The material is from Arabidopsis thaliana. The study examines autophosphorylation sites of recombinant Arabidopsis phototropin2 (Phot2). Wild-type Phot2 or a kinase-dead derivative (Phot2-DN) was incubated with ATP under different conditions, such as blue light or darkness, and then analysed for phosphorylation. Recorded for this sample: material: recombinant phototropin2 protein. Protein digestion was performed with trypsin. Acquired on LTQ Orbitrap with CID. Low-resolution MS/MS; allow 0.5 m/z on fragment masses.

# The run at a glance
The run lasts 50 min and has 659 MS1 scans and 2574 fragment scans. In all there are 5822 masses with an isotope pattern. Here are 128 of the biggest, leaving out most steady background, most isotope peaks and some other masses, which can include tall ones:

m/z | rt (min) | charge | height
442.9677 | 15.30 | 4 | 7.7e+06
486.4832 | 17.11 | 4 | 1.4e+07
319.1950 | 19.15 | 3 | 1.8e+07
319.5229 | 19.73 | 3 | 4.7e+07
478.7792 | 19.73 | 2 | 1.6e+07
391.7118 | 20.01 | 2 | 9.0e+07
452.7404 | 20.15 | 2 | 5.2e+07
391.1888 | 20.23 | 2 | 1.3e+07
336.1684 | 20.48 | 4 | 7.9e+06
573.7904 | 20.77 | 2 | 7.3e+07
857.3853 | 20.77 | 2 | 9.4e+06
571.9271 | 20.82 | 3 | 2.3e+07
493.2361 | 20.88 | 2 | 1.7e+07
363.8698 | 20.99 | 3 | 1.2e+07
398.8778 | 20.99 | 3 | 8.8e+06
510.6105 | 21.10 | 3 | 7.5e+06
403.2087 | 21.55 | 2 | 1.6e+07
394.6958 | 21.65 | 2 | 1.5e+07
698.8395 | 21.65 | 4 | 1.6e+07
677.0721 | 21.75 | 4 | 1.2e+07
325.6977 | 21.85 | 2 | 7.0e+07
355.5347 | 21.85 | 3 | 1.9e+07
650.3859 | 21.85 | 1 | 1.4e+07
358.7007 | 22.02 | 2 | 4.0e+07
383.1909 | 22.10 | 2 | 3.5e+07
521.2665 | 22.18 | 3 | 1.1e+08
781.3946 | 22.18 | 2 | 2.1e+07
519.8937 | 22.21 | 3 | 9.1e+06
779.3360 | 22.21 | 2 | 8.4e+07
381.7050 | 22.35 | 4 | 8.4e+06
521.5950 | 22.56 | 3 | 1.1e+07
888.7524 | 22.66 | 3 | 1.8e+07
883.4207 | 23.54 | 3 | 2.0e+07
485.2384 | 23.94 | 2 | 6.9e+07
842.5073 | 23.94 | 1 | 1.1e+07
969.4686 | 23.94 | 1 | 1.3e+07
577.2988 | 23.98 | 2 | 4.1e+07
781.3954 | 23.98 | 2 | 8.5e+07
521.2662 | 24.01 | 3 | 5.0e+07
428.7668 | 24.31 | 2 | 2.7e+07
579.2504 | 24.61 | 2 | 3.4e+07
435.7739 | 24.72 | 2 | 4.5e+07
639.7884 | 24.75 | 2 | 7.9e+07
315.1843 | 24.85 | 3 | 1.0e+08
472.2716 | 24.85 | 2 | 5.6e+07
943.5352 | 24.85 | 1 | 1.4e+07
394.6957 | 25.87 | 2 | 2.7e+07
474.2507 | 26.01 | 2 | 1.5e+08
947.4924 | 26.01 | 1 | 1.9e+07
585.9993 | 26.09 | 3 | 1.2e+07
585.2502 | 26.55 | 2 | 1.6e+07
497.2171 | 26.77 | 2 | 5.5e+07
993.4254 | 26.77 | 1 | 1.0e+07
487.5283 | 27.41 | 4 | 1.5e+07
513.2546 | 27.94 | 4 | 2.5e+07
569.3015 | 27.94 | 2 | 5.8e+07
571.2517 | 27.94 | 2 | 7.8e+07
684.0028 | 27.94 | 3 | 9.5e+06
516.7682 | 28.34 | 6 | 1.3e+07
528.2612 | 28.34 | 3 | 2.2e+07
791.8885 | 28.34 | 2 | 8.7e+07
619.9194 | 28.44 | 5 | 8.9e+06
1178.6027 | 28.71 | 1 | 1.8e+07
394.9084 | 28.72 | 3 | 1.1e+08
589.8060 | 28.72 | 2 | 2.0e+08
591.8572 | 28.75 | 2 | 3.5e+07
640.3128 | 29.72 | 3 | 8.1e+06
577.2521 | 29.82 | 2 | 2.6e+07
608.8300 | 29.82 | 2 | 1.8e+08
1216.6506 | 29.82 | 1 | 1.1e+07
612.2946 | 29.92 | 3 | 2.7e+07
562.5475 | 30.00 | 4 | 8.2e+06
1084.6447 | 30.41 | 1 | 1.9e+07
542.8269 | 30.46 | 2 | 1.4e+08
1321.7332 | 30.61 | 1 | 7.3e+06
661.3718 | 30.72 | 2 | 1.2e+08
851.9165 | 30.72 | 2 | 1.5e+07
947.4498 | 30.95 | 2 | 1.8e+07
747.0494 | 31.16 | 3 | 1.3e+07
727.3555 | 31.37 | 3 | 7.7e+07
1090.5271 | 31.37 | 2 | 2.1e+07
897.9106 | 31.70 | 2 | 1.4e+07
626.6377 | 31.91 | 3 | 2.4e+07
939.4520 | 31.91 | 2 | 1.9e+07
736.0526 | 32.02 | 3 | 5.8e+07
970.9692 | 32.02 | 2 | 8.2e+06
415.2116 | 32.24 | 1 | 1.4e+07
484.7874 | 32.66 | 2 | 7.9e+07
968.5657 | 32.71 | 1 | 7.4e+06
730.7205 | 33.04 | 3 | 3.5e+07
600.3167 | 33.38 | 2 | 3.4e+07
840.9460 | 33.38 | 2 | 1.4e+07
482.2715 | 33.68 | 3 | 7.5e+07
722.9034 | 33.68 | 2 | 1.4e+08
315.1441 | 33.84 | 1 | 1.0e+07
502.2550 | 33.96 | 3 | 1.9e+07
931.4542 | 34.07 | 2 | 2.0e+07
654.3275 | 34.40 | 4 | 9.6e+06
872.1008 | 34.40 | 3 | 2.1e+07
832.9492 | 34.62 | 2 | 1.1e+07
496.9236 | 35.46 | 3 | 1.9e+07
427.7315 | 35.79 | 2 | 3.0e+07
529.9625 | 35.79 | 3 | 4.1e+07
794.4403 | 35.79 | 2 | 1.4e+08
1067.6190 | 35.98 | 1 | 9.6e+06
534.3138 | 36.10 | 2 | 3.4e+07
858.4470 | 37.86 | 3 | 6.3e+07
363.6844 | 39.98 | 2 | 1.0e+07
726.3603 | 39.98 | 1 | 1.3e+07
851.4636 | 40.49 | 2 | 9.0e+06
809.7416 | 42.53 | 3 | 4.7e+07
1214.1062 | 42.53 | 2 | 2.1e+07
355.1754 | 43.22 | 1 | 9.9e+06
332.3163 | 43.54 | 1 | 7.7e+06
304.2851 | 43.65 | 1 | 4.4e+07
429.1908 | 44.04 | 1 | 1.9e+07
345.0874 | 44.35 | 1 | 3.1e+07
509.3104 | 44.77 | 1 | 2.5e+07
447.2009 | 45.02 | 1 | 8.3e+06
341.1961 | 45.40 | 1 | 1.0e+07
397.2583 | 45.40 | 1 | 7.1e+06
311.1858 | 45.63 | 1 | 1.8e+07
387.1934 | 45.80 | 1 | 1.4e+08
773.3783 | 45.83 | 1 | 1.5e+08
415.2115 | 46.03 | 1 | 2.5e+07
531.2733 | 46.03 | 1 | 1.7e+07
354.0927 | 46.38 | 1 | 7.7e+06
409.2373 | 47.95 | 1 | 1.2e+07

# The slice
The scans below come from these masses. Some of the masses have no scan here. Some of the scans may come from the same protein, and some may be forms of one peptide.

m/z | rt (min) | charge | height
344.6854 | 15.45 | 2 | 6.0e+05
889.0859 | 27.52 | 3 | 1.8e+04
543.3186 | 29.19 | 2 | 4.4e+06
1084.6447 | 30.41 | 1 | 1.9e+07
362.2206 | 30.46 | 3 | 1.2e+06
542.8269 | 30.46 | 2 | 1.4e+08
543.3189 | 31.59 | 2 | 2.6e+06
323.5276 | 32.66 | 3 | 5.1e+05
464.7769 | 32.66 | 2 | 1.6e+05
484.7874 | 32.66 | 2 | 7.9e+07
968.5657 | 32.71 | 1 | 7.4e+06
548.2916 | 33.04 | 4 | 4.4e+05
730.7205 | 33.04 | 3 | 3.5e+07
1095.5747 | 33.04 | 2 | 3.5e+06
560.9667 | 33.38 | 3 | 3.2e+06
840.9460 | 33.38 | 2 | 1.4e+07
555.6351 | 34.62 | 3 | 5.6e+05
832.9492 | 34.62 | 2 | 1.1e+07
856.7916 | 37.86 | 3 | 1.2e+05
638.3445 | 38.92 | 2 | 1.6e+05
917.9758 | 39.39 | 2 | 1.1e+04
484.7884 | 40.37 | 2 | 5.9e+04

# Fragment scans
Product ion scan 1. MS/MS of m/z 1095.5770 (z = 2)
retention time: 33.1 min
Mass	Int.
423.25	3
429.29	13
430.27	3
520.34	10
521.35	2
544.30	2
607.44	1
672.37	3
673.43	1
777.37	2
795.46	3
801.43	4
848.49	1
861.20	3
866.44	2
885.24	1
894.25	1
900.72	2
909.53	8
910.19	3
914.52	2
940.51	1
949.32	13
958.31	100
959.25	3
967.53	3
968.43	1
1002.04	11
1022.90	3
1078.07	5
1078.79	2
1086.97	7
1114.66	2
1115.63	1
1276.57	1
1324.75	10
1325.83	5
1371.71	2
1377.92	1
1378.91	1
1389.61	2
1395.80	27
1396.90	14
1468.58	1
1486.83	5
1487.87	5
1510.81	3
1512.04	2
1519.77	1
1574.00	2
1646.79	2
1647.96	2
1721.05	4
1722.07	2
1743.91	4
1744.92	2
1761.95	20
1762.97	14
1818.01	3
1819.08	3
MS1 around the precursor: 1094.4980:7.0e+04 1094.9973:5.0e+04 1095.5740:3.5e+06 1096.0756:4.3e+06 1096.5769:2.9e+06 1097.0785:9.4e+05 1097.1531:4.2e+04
Best candidate: GMSPPPLDAPLSIIEKDPNAK, probability 0.99
Protein: Phototropin-2 (PHOT2, P93025)
Peak identities:
y(18)^2+	958.31
y(13)	1395.80
b(17)	1761.95
b(17) iso1	1762.97
y(13) iso1	1396.90
y(4)	429.29
y(18)-18^2+	949.32
y(19)^2+	1002.04
y(12)	1324.75
y(17)^2+	909.53
y(12) iso1	1325.83
b(17)-18	1743.91
y(16)	1721.05
y(7)	801.43
y(14)	1510.81
y(17) iso1	1819.08
b(8)	795.46
y(16)^2+	861.20
y(6)	672.37
y(4) iso1	430.27
y(17)	1818.01
b(8)-18	777.37
b(14)-18	1371.71
y(17)-18^2+	900.72
y(8)	914.52
b(9)	866.44
y(5)	544.30
y(16) iso1	1722.07
y(6) iso1	673.43

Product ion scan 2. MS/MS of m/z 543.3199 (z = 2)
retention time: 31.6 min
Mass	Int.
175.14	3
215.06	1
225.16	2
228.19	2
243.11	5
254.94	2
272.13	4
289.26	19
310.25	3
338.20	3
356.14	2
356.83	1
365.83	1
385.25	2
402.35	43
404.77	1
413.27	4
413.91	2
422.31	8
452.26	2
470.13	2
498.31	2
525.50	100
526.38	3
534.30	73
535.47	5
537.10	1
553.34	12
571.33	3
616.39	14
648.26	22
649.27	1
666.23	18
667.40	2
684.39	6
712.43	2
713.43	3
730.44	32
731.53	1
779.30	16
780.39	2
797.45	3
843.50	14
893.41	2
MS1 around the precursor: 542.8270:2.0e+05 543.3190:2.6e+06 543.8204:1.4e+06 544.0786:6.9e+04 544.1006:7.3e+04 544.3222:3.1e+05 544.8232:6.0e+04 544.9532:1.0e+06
Best candidate: Q[+0.9840]LINTLLNR, probability 0.99
Protein: Phototropin-2 (PHOT2, P93025)
Peak identities:
parent-18^2+	534.30
y(3)	402.35
y(6)	730.44
y(2)	289.26
y(7)	843.50
y(5)	616.39
b(5)-18	553.34
y(7)^2+	422.31
b(6)	684.39
b(2)	243.11
y(2)-17	272.13
y(7)-18^2+	413.27
y(1)	175.14
b(3)-18	338.20
b(7)	797.45
y(6)-17	713.43
b(5)	571.33
y(6)-18	712.43
b(4)-18	452.26
y(3)-17	385.25
b(3)	356.14
y(4)-17	498.31
b(2)-18	225.16
y(6) iso1	731.53

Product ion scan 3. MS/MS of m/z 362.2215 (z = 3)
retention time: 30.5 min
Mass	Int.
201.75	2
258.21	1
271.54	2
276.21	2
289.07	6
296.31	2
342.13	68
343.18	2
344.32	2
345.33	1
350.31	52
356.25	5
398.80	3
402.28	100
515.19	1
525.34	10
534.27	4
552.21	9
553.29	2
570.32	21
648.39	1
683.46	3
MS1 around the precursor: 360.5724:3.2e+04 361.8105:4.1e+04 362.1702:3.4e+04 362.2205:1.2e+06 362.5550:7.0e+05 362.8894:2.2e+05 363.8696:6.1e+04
Best candidate: QLINTLLNR, probability 0.90
Protein: Phototropin-2 (PHOT2, P93025)
Peak identities:
y(3)	402.28
b(6)^2+	342.13
b(5)	570.32
b(5)-18	552.21
y(2)	289.07
parent-18^3+	356.25
b(6)	683.46
b(7)^2+	398.80
y(3)^2+	201.75

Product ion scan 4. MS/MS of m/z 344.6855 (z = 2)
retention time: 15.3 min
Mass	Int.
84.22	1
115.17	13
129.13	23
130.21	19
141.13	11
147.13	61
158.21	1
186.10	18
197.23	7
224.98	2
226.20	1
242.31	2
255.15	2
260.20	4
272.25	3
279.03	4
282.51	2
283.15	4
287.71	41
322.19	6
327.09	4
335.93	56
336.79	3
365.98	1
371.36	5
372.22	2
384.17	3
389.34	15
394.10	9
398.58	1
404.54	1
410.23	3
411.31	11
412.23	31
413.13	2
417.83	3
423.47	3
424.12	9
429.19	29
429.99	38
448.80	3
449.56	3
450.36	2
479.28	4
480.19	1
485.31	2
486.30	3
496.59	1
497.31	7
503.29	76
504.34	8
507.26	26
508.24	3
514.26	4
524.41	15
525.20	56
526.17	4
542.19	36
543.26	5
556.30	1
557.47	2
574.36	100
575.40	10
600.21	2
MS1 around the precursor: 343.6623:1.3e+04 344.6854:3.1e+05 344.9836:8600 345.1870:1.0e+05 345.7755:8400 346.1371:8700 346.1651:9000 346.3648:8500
Best candidate: GGANEIK, probability 0.99
Protein: Phototropin-2 (PHOT2, P93025)
Peak identities:
y(5)	574.36
y(4)	503.29
y(1)	147.13
parent-18^2+	335.93
b(6)-17	525.20
y(5)^2+	287.71
b(6)	542.19
b(5)	429.19
y(1)-18	129.13
b(3)	186.10
y(3)	389.34
b(2)	115.17
y(5) iso1	575.40
y(4) iso1	504.34
b(6) iso1	543.26
y(2)	260.20
b(6)-17 iso1	526.17
b(4)-17	283.15
a(6)	514.26
y(4)-17	486.30
y(4)-18	485.31

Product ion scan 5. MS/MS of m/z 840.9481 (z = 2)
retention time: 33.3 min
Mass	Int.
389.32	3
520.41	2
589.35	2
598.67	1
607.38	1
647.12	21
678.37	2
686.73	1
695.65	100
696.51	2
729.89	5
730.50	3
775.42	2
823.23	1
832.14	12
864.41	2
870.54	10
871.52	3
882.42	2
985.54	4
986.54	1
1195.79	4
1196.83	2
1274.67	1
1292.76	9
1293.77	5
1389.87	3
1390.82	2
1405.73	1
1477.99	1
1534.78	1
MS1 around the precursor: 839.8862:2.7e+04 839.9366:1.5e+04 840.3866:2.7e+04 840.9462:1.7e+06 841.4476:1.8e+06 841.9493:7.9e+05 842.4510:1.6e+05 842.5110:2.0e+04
Best candidate: GM[+15.9949]SPPPLDAPLSIIEK, probability 0.99
Protein: Phototropin-2 (PHOT2, P93025)
Peak identities:
y(13)^2+	695.65
y(12)^2+	647.12
parent-18^2+	832.14
y(8)	870.54
y(12)	1292.76
y(14)-18^2+	729.89
y(12) iso1	1293.77
y(11)	1195.79
y(9)	985.54
y(8) iso1	871.52
y(13)	1389.87
y(3)	389.32
y(11) iso1	1196.83
y(5)	589.35
b(9)-18	864.41
b(7)-18	678.37
b(9)	882.42
y(13) iso1	1390.82
b(14)	1405.73
b(15)	1534.78
y(9) iso1	986.54

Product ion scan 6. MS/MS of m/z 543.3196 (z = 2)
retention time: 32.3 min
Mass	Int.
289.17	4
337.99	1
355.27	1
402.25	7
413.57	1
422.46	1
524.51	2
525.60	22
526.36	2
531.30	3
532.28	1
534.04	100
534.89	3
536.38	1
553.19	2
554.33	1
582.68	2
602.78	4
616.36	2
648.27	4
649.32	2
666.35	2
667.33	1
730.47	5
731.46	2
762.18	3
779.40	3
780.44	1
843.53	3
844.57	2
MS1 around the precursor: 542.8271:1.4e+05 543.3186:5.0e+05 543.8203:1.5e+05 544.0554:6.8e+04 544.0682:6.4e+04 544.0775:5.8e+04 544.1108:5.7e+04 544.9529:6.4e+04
Best candidate: unknown

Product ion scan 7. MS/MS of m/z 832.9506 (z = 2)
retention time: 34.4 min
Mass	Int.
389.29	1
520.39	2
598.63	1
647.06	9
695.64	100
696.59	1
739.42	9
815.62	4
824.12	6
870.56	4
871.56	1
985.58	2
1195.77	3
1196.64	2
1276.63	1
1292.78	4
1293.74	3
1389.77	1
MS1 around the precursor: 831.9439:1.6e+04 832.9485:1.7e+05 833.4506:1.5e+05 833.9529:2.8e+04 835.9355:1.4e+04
Compared with scan 5, the neutral mass is about 15.99 Da lighter. The peaks in common include scan 5's y(3), y(8), y(9), y(11), y(12), y(12)^2+ and y(13)^2+. Shifted by that mass: scan 5's b(14) to 1389.77.
Best candidate: GMSPPPLDAPLSIIEK, probability 0.90
Protein: Phototropin-2 (PHOT2, P93025)
Peak identities:
y(13)^2+	695.64
y(12)^2+	647.06
parent-18^2+	824.12
y(8)	870.56
y(12)	1292.78
y(11)	1195.77
y(12) iso1	1293.74
y(9)	985.58
y(11) iso1	1196.64
b(14)	1389.77
y(8) iso1	871.56
b(13)	1276.63
y(3)	389.29

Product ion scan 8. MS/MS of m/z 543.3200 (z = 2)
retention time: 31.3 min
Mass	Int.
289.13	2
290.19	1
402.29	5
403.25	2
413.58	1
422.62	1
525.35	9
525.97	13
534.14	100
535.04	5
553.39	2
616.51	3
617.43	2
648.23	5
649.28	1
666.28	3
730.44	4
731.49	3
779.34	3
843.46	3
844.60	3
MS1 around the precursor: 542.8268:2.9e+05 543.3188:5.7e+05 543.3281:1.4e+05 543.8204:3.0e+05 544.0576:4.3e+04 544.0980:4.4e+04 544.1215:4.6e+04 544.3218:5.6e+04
Best candidate: QLINTLLN[+0.9840]R, probability 0.55; Q[+0.9840]LINTLLNR, probability 0.20; QLIN[+0.9840]TLLNR, probability 0.15
Protein: Phototropin-2 (PHOT2, P93025)
Peak identities under the best match:
parent-18^2+	534.14
y(3)	403.25
b(5)-17	553.39
y(2)	290.19

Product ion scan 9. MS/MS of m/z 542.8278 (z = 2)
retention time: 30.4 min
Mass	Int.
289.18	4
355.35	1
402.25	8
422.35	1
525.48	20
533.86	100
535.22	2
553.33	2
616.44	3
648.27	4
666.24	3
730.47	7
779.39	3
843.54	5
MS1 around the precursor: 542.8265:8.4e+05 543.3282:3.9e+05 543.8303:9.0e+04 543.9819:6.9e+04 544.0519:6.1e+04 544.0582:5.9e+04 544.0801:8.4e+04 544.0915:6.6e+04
Compared with scan 2, this peptide measures about 0.98 Da lighter. The peaks in common include scan 2's y(2), y(3), y(5), y(6) and y(7).
Best candidate: QLINTLLNR, probability 0.99
Protein: Phototropin-2 (PHOT2, P93025)
Peak identities:
parent-18^2+	533.86
y(3)	402.25
y(6)	730.47
y(7)	843.54
y(2)	289.18
y(5)	616.44
b(7)-17	779.39
b(5)-17	553.33
b(3)	355.35

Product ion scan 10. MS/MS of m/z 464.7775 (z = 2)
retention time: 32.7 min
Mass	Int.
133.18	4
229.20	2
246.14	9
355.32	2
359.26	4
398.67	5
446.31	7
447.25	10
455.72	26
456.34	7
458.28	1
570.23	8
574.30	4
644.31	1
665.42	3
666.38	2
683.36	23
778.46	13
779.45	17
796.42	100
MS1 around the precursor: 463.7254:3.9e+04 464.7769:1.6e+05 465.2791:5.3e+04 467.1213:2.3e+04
Against scan 9, the neutral mass is about 156.10 Da lighter. The peaks in common include that scan's b(3). Shifted by that mass: that scan's y(2) to 133.18 (y(1) here), y(3) to 246.14 (y(2) here), y(6) to 574.30 (y(5) here).
Best candidate: QLINTLLN, probability 0.99
Protein: Phototropin-2 (PHOT2, P93025)
Peak identities:
b(7)	796.42
parent-18^2+	455.72
b(6)	683.36
b(7)-17	779.45
b(7)-18	778.46
y(2)	246.14
b(5)	570.23
y(1)	133.18
y(5)	574.30
y(3)	359.26
b(6)-18	665.42
b(3)	355.32
y(2)-17	229.20

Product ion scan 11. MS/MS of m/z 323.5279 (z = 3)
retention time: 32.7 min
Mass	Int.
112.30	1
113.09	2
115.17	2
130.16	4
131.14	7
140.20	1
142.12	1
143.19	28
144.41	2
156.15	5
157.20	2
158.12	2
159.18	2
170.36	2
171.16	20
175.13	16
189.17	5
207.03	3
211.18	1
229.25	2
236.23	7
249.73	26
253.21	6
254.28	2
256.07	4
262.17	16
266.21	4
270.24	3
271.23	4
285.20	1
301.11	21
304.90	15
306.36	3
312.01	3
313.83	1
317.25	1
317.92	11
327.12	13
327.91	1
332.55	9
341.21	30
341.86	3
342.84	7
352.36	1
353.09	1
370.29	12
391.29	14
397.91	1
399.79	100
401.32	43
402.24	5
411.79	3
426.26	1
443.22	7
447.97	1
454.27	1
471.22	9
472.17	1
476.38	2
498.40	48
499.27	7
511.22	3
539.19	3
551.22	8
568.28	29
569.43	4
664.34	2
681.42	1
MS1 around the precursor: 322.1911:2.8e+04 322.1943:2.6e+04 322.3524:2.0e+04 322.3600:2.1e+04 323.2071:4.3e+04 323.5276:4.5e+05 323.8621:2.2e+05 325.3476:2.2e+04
Best candidate: GINWPLIR, probability 0.99
Protein: Phototropin-2 (PHOT2, P93025)
Peak identities:
y(6)^2+	399.79
y(4)	498.40
y(3)	401.32
b(6)^2+	341.21
b(5)	568.28
a(2)	143.19
y(4)^2+	249.73
b(2)	171.16
y(1)	175.13
parent-18^3+	317.92
b(4)	471.22
y(4) iso1	499.27
b(4)^2+	236.23
y(5)^2+	342.84
y(3) iso1	402.24
y(2)-17	271.23
b(5) iso1	569.43
y(2)-18	270.24
b(6)-17	664.34
immonium W	159.18
y(1)-17	158.12
b(6)	681.42
b(4) iso1	472.17

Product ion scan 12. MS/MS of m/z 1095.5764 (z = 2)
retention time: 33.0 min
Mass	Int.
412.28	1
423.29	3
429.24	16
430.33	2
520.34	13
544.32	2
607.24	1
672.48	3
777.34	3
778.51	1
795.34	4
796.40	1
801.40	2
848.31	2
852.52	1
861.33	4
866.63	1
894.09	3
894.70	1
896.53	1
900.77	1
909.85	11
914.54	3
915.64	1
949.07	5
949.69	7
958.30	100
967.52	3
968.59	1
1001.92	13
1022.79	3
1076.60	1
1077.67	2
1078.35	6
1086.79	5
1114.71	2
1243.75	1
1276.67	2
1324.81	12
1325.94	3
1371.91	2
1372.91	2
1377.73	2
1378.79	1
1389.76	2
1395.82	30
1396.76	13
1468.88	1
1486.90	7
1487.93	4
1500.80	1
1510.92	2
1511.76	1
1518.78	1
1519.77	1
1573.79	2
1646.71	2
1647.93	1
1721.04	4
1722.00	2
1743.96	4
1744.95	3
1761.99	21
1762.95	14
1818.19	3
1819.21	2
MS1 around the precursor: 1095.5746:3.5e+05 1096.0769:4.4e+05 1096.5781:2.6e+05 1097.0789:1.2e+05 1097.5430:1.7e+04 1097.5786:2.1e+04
The same precursor as scan 1 and at about the same time. The peaks in common include that scan's y(8), y(12), y(13), y(14), y(16), y(17)^2+, y(18)^2+ and y(19)^2+.
Best candidate: GMSPPPLDAPLSIIEKDPNAK, probability 0.99
Protein: Phototropin-2 (PHOT2, P93025)
Peak identities:
y(18)^2+	958.30
y(13)	1395.82
b(17)	1761.99
y(4)	429.24
b(17) iso1	1762.95
y(13) iso1	1396.76
y(19)^2+	1001.92
y(12)	1324.81
y(17)^2+	909.85
y(18)-18^2+	949.07
parent-18^2+	1086.79
b(17)-18	1743.96
y(16)	1721.04
b(8)	795.34
y(12) iso1	1325.94
b(8)-18	777.34
y(8)	914.54
y(6)	672.48
y(7)	801.40
b(14)-18	1371.91
y(14)	1510.92
b(14)	1389.76
y(16) iso1	1722.00
y(5)	544.32
y(4) iso1	430.33
b(13)	1276.67
b(14)-18 iso1	1372.91
y(14) iso1	1511.76
y(8) iso1	915.64
b(15)	1518.78
b(8)-18 iso1	778.51
b(15) iso1	1519.77
b(15)-18	1500.80
b(11)	1076.60
b(8) iso1	796.40

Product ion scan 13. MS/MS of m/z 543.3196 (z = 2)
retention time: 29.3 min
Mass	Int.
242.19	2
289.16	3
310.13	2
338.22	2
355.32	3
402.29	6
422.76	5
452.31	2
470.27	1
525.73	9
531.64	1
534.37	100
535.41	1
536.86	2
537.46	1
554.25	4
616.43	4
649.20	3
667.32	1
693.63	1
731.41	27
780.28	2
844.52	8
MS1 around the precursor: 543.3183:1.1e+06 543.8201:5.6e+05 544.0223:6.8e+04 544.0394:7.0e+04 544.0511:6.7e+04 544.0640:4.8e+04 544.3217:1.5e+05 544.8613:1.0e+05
The same precursor as scan 2, but 2 min earlier. A modification may sit on another residue here, which would move the fragments between the two sites. Shared peaks include that scan's y(2), y(3), y(5) and y(7)^2+.
Best candidate: QLIN[+0.9840]TLLNR, probability 0.99
Protein: Phototropin-2 (PHOT2, P93025)
Peak identities:
parent-18^2+	534.37
y(6)	731.41
y(7)	844.52
y(3)	402.29
y(7)^2+	422.76
y(5)	616.43
b(5)-17	554.25
b(3)	355.32
y(2)	289.16
b(2)	242.19
b(4)-18	452.31
b(3)-17	338.22
b(4)	470.27

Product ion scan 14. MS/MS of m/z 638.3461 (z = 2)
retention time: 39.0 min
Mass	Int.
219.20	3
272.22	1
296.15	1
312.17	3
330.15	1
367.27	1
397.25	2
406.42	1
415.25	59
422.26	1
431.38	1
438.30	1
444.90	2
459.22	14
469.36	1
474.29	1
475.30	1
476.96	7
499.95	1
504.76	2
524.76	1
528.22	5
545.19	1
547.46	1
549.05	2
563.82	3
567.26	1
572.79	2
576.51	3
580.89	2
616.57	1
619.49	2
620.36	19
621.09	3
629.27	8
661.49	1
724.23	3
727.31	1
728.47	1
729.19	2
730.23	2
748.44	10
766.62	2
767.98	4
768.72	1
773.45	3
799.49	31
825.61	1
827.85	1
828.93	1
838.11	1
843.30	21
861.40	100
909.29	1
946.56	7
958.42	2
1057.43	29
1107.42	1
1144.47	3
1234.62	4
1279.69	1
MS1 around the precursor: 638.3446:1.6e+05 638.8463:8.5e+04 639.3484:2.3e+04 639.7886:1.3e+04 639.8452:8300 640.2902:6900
Best candidate: DLTFPSSIPVSL, probability 0.99
Protein: Phototropin-2 (PHOT2, P93025)
Peak identities:
b(8)	861.40
y(4)	415.25
y(8)	799.49
b(10)	1057.43
b(8)-18	843.30
b(4)-18	459.22
b(7)	748.44
parent-18^2+	629.27
y(9)	946.56
y(5)	528.22
b(11)	1144.47
b(3)-18	312.17
y(2)	219.20
b(7)-18	730.23

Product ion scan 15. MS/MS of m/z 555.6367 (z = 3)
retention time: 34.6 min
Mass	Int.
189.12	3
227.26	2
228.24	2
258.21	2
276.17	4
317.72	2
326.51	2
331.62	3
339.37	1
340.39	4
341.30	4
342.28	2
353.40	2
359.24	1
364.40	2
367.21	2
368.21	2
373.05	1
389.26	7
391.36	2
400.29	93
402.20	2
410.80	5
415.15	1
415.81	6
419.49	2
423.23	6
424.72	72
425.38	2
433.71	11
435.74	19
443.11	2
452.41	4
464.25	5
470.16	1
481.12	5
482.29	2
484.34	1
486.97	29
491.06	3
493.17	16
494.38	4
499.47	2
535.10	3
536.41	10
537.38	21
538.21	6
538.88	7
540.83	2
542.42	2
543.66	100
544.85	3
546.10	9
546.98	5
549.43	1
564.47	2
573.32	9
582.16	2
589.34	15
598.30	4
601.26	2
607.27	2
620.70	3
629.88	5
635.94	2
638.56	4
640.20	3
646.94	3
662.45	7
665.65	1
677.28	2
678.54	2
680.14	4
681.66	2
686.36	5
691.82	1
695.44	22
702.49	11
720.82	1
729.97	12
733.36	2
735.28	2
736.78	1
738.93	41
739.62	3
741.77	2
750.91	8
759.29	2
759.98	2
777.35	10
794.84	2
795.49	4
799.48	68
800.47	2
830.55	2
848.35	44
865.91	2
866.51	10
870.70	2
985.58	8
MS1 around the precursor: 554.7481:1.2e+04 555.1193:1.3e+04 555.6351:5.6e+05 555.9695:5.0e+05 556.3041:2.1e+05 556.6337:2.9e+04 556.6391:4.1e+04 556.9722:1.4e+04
The same neutral mass as scan 7, in a different charge state and at about the same time. The peaks in common include scan 7's y(3), y(9) and y(12)^2+.
Best candidate: GMSPPPLDAPLSIIEK, probability 0.99
Protein: Phototropin-2 (PHOT2, P93025)
Peak identities:
y(7)^2+	400.29
b(9)-18^2+	424.72
y(7)	799.48
y(14)^2+	738.93
y(13)^2+ or b(14)^2+	695.44
y(8)^2+	435.74
y(9)^2+	493.17
y(5)	589.34
y(14)-18^2+	729.97
y(6)	702.49
b(9)^2+	433.71
b(9)	866.51
b(8)-18	777.35
b(12)-18^2+	573.32
b(15)-18^2+	750.91
y(9)	985.58
b(11)^2+	538.88
y(3)	389.26
b(2)	189.12
y(12)^2+	646.94
y(7) iso1	800.47
b(15)^2+	759.98

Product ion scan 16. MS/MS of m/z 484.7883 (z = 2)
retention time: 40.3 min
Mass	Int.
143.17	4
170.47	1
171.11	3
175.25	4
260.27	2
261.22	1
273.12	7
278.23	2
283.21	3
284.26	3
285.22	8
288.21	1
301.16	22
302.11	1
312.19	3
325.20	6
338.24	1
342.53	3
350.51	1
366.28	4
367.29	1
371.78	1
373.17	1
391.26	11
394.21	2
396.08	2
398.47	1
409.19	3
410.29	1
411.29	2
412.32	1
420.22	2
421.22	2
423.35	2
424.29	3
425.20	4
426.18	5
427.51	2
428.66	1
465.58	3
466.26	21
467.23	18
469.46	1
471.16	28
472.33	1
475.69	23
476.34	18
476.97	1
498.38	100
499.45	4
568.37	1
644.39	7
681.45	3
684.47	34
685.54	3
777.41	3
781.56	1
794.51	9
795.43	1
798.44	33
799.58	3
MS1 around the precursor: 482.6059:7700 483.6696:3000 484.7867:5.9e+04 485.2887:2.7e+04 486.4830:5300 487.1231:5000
The same neutral mass as scan 11, in a different charge state, but 8 min later. Recurring here: scan 11's b(2), b(4), b(6), y(1) and y(4).
Best candidate: GINWPLIR, probability 0.98
Protein: Phototropin-2 (PHOT2, P93025)
Peak identities:
y(4)	498.38
y(5)	684.47
y(6)	798.44
b(4)	471.16
parent-18^2+	475.69
b(7)	794.51
b(3)	285.22
a(2)	143.17
y(1)	175.25
y(4) iso1	499.45
y(6) iso1	799.58
y(5) iso1	685.54
b(2)	171.11
b(6)	681.45
b(7)-17	777.41
b(7) iso1	795.43
b(4) iso1	472.33

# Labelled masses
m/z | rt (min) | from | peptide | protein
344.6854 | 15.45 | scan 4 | GGANEIK | PHOT2
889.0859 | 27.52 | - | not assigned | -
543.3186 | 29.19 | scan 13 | QLIN[+0.9840]TLLNR | PHOT2
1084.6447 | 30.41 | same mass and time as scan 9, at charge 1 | QLINTLLNR | PHOT2
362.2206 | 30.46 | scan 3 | QLINTLLNR | PHOT2
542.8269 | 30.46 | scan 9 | QLINTLLNR | PHOT2
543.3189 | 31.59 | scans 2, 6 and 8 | Q[+0.9840]LINTLLNR | PHOT2
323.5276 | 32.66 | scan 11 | GINWPLIR | PHOT2
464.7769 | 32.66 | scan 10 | QLINTLLN | PHOT2
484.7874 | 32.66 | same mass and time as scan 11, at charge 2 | GINWPLIR | PHOT2
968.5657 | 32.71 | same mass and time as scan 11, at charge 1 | GINWPLIR | PHOT2
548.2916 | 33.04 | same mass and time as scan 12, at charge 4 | GMSPPPLDAPLSIIEKDPNAK | PHOT2
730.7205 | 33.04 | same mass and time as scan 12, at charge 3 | GMSPPPLDAPLSIIEKDPNAK | PHOT2
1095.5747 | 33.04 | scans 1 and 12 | GMSPPPLDAPLSIIEKDPNAK | PHOT2
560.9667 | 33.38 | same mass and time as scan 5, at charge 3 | GM[+15.9949]SPPPLDAPLSIIEK | PHOT2
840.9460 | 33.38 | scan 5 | GM[+15.9949]SPPPLDAPLSIIEK | PHOT2
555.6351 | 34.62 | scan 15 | GMSPPPLDAPLSIIEK | PHOT2
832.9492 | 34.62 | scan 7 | GMSPPPLDAPLSIIEK | PHOT2
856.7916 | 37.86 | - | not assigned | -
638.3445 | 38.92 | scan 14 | DLTFPSSIPVSL | PHOT2
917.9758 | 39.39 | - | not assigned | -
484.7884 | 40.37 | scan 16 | GINWPLIR | PHOT2

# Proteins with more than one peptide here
- Scans 1, 2, 3, 4, 5, 7, 8, 9, 10, 11, 12, 13, 14, 15 and 16: 7 peptides of Phototropin-2 (PHOT2, P93025). These scans cover residues 820-831, 835-843, 853-859 and 866-894 of its 915 residues.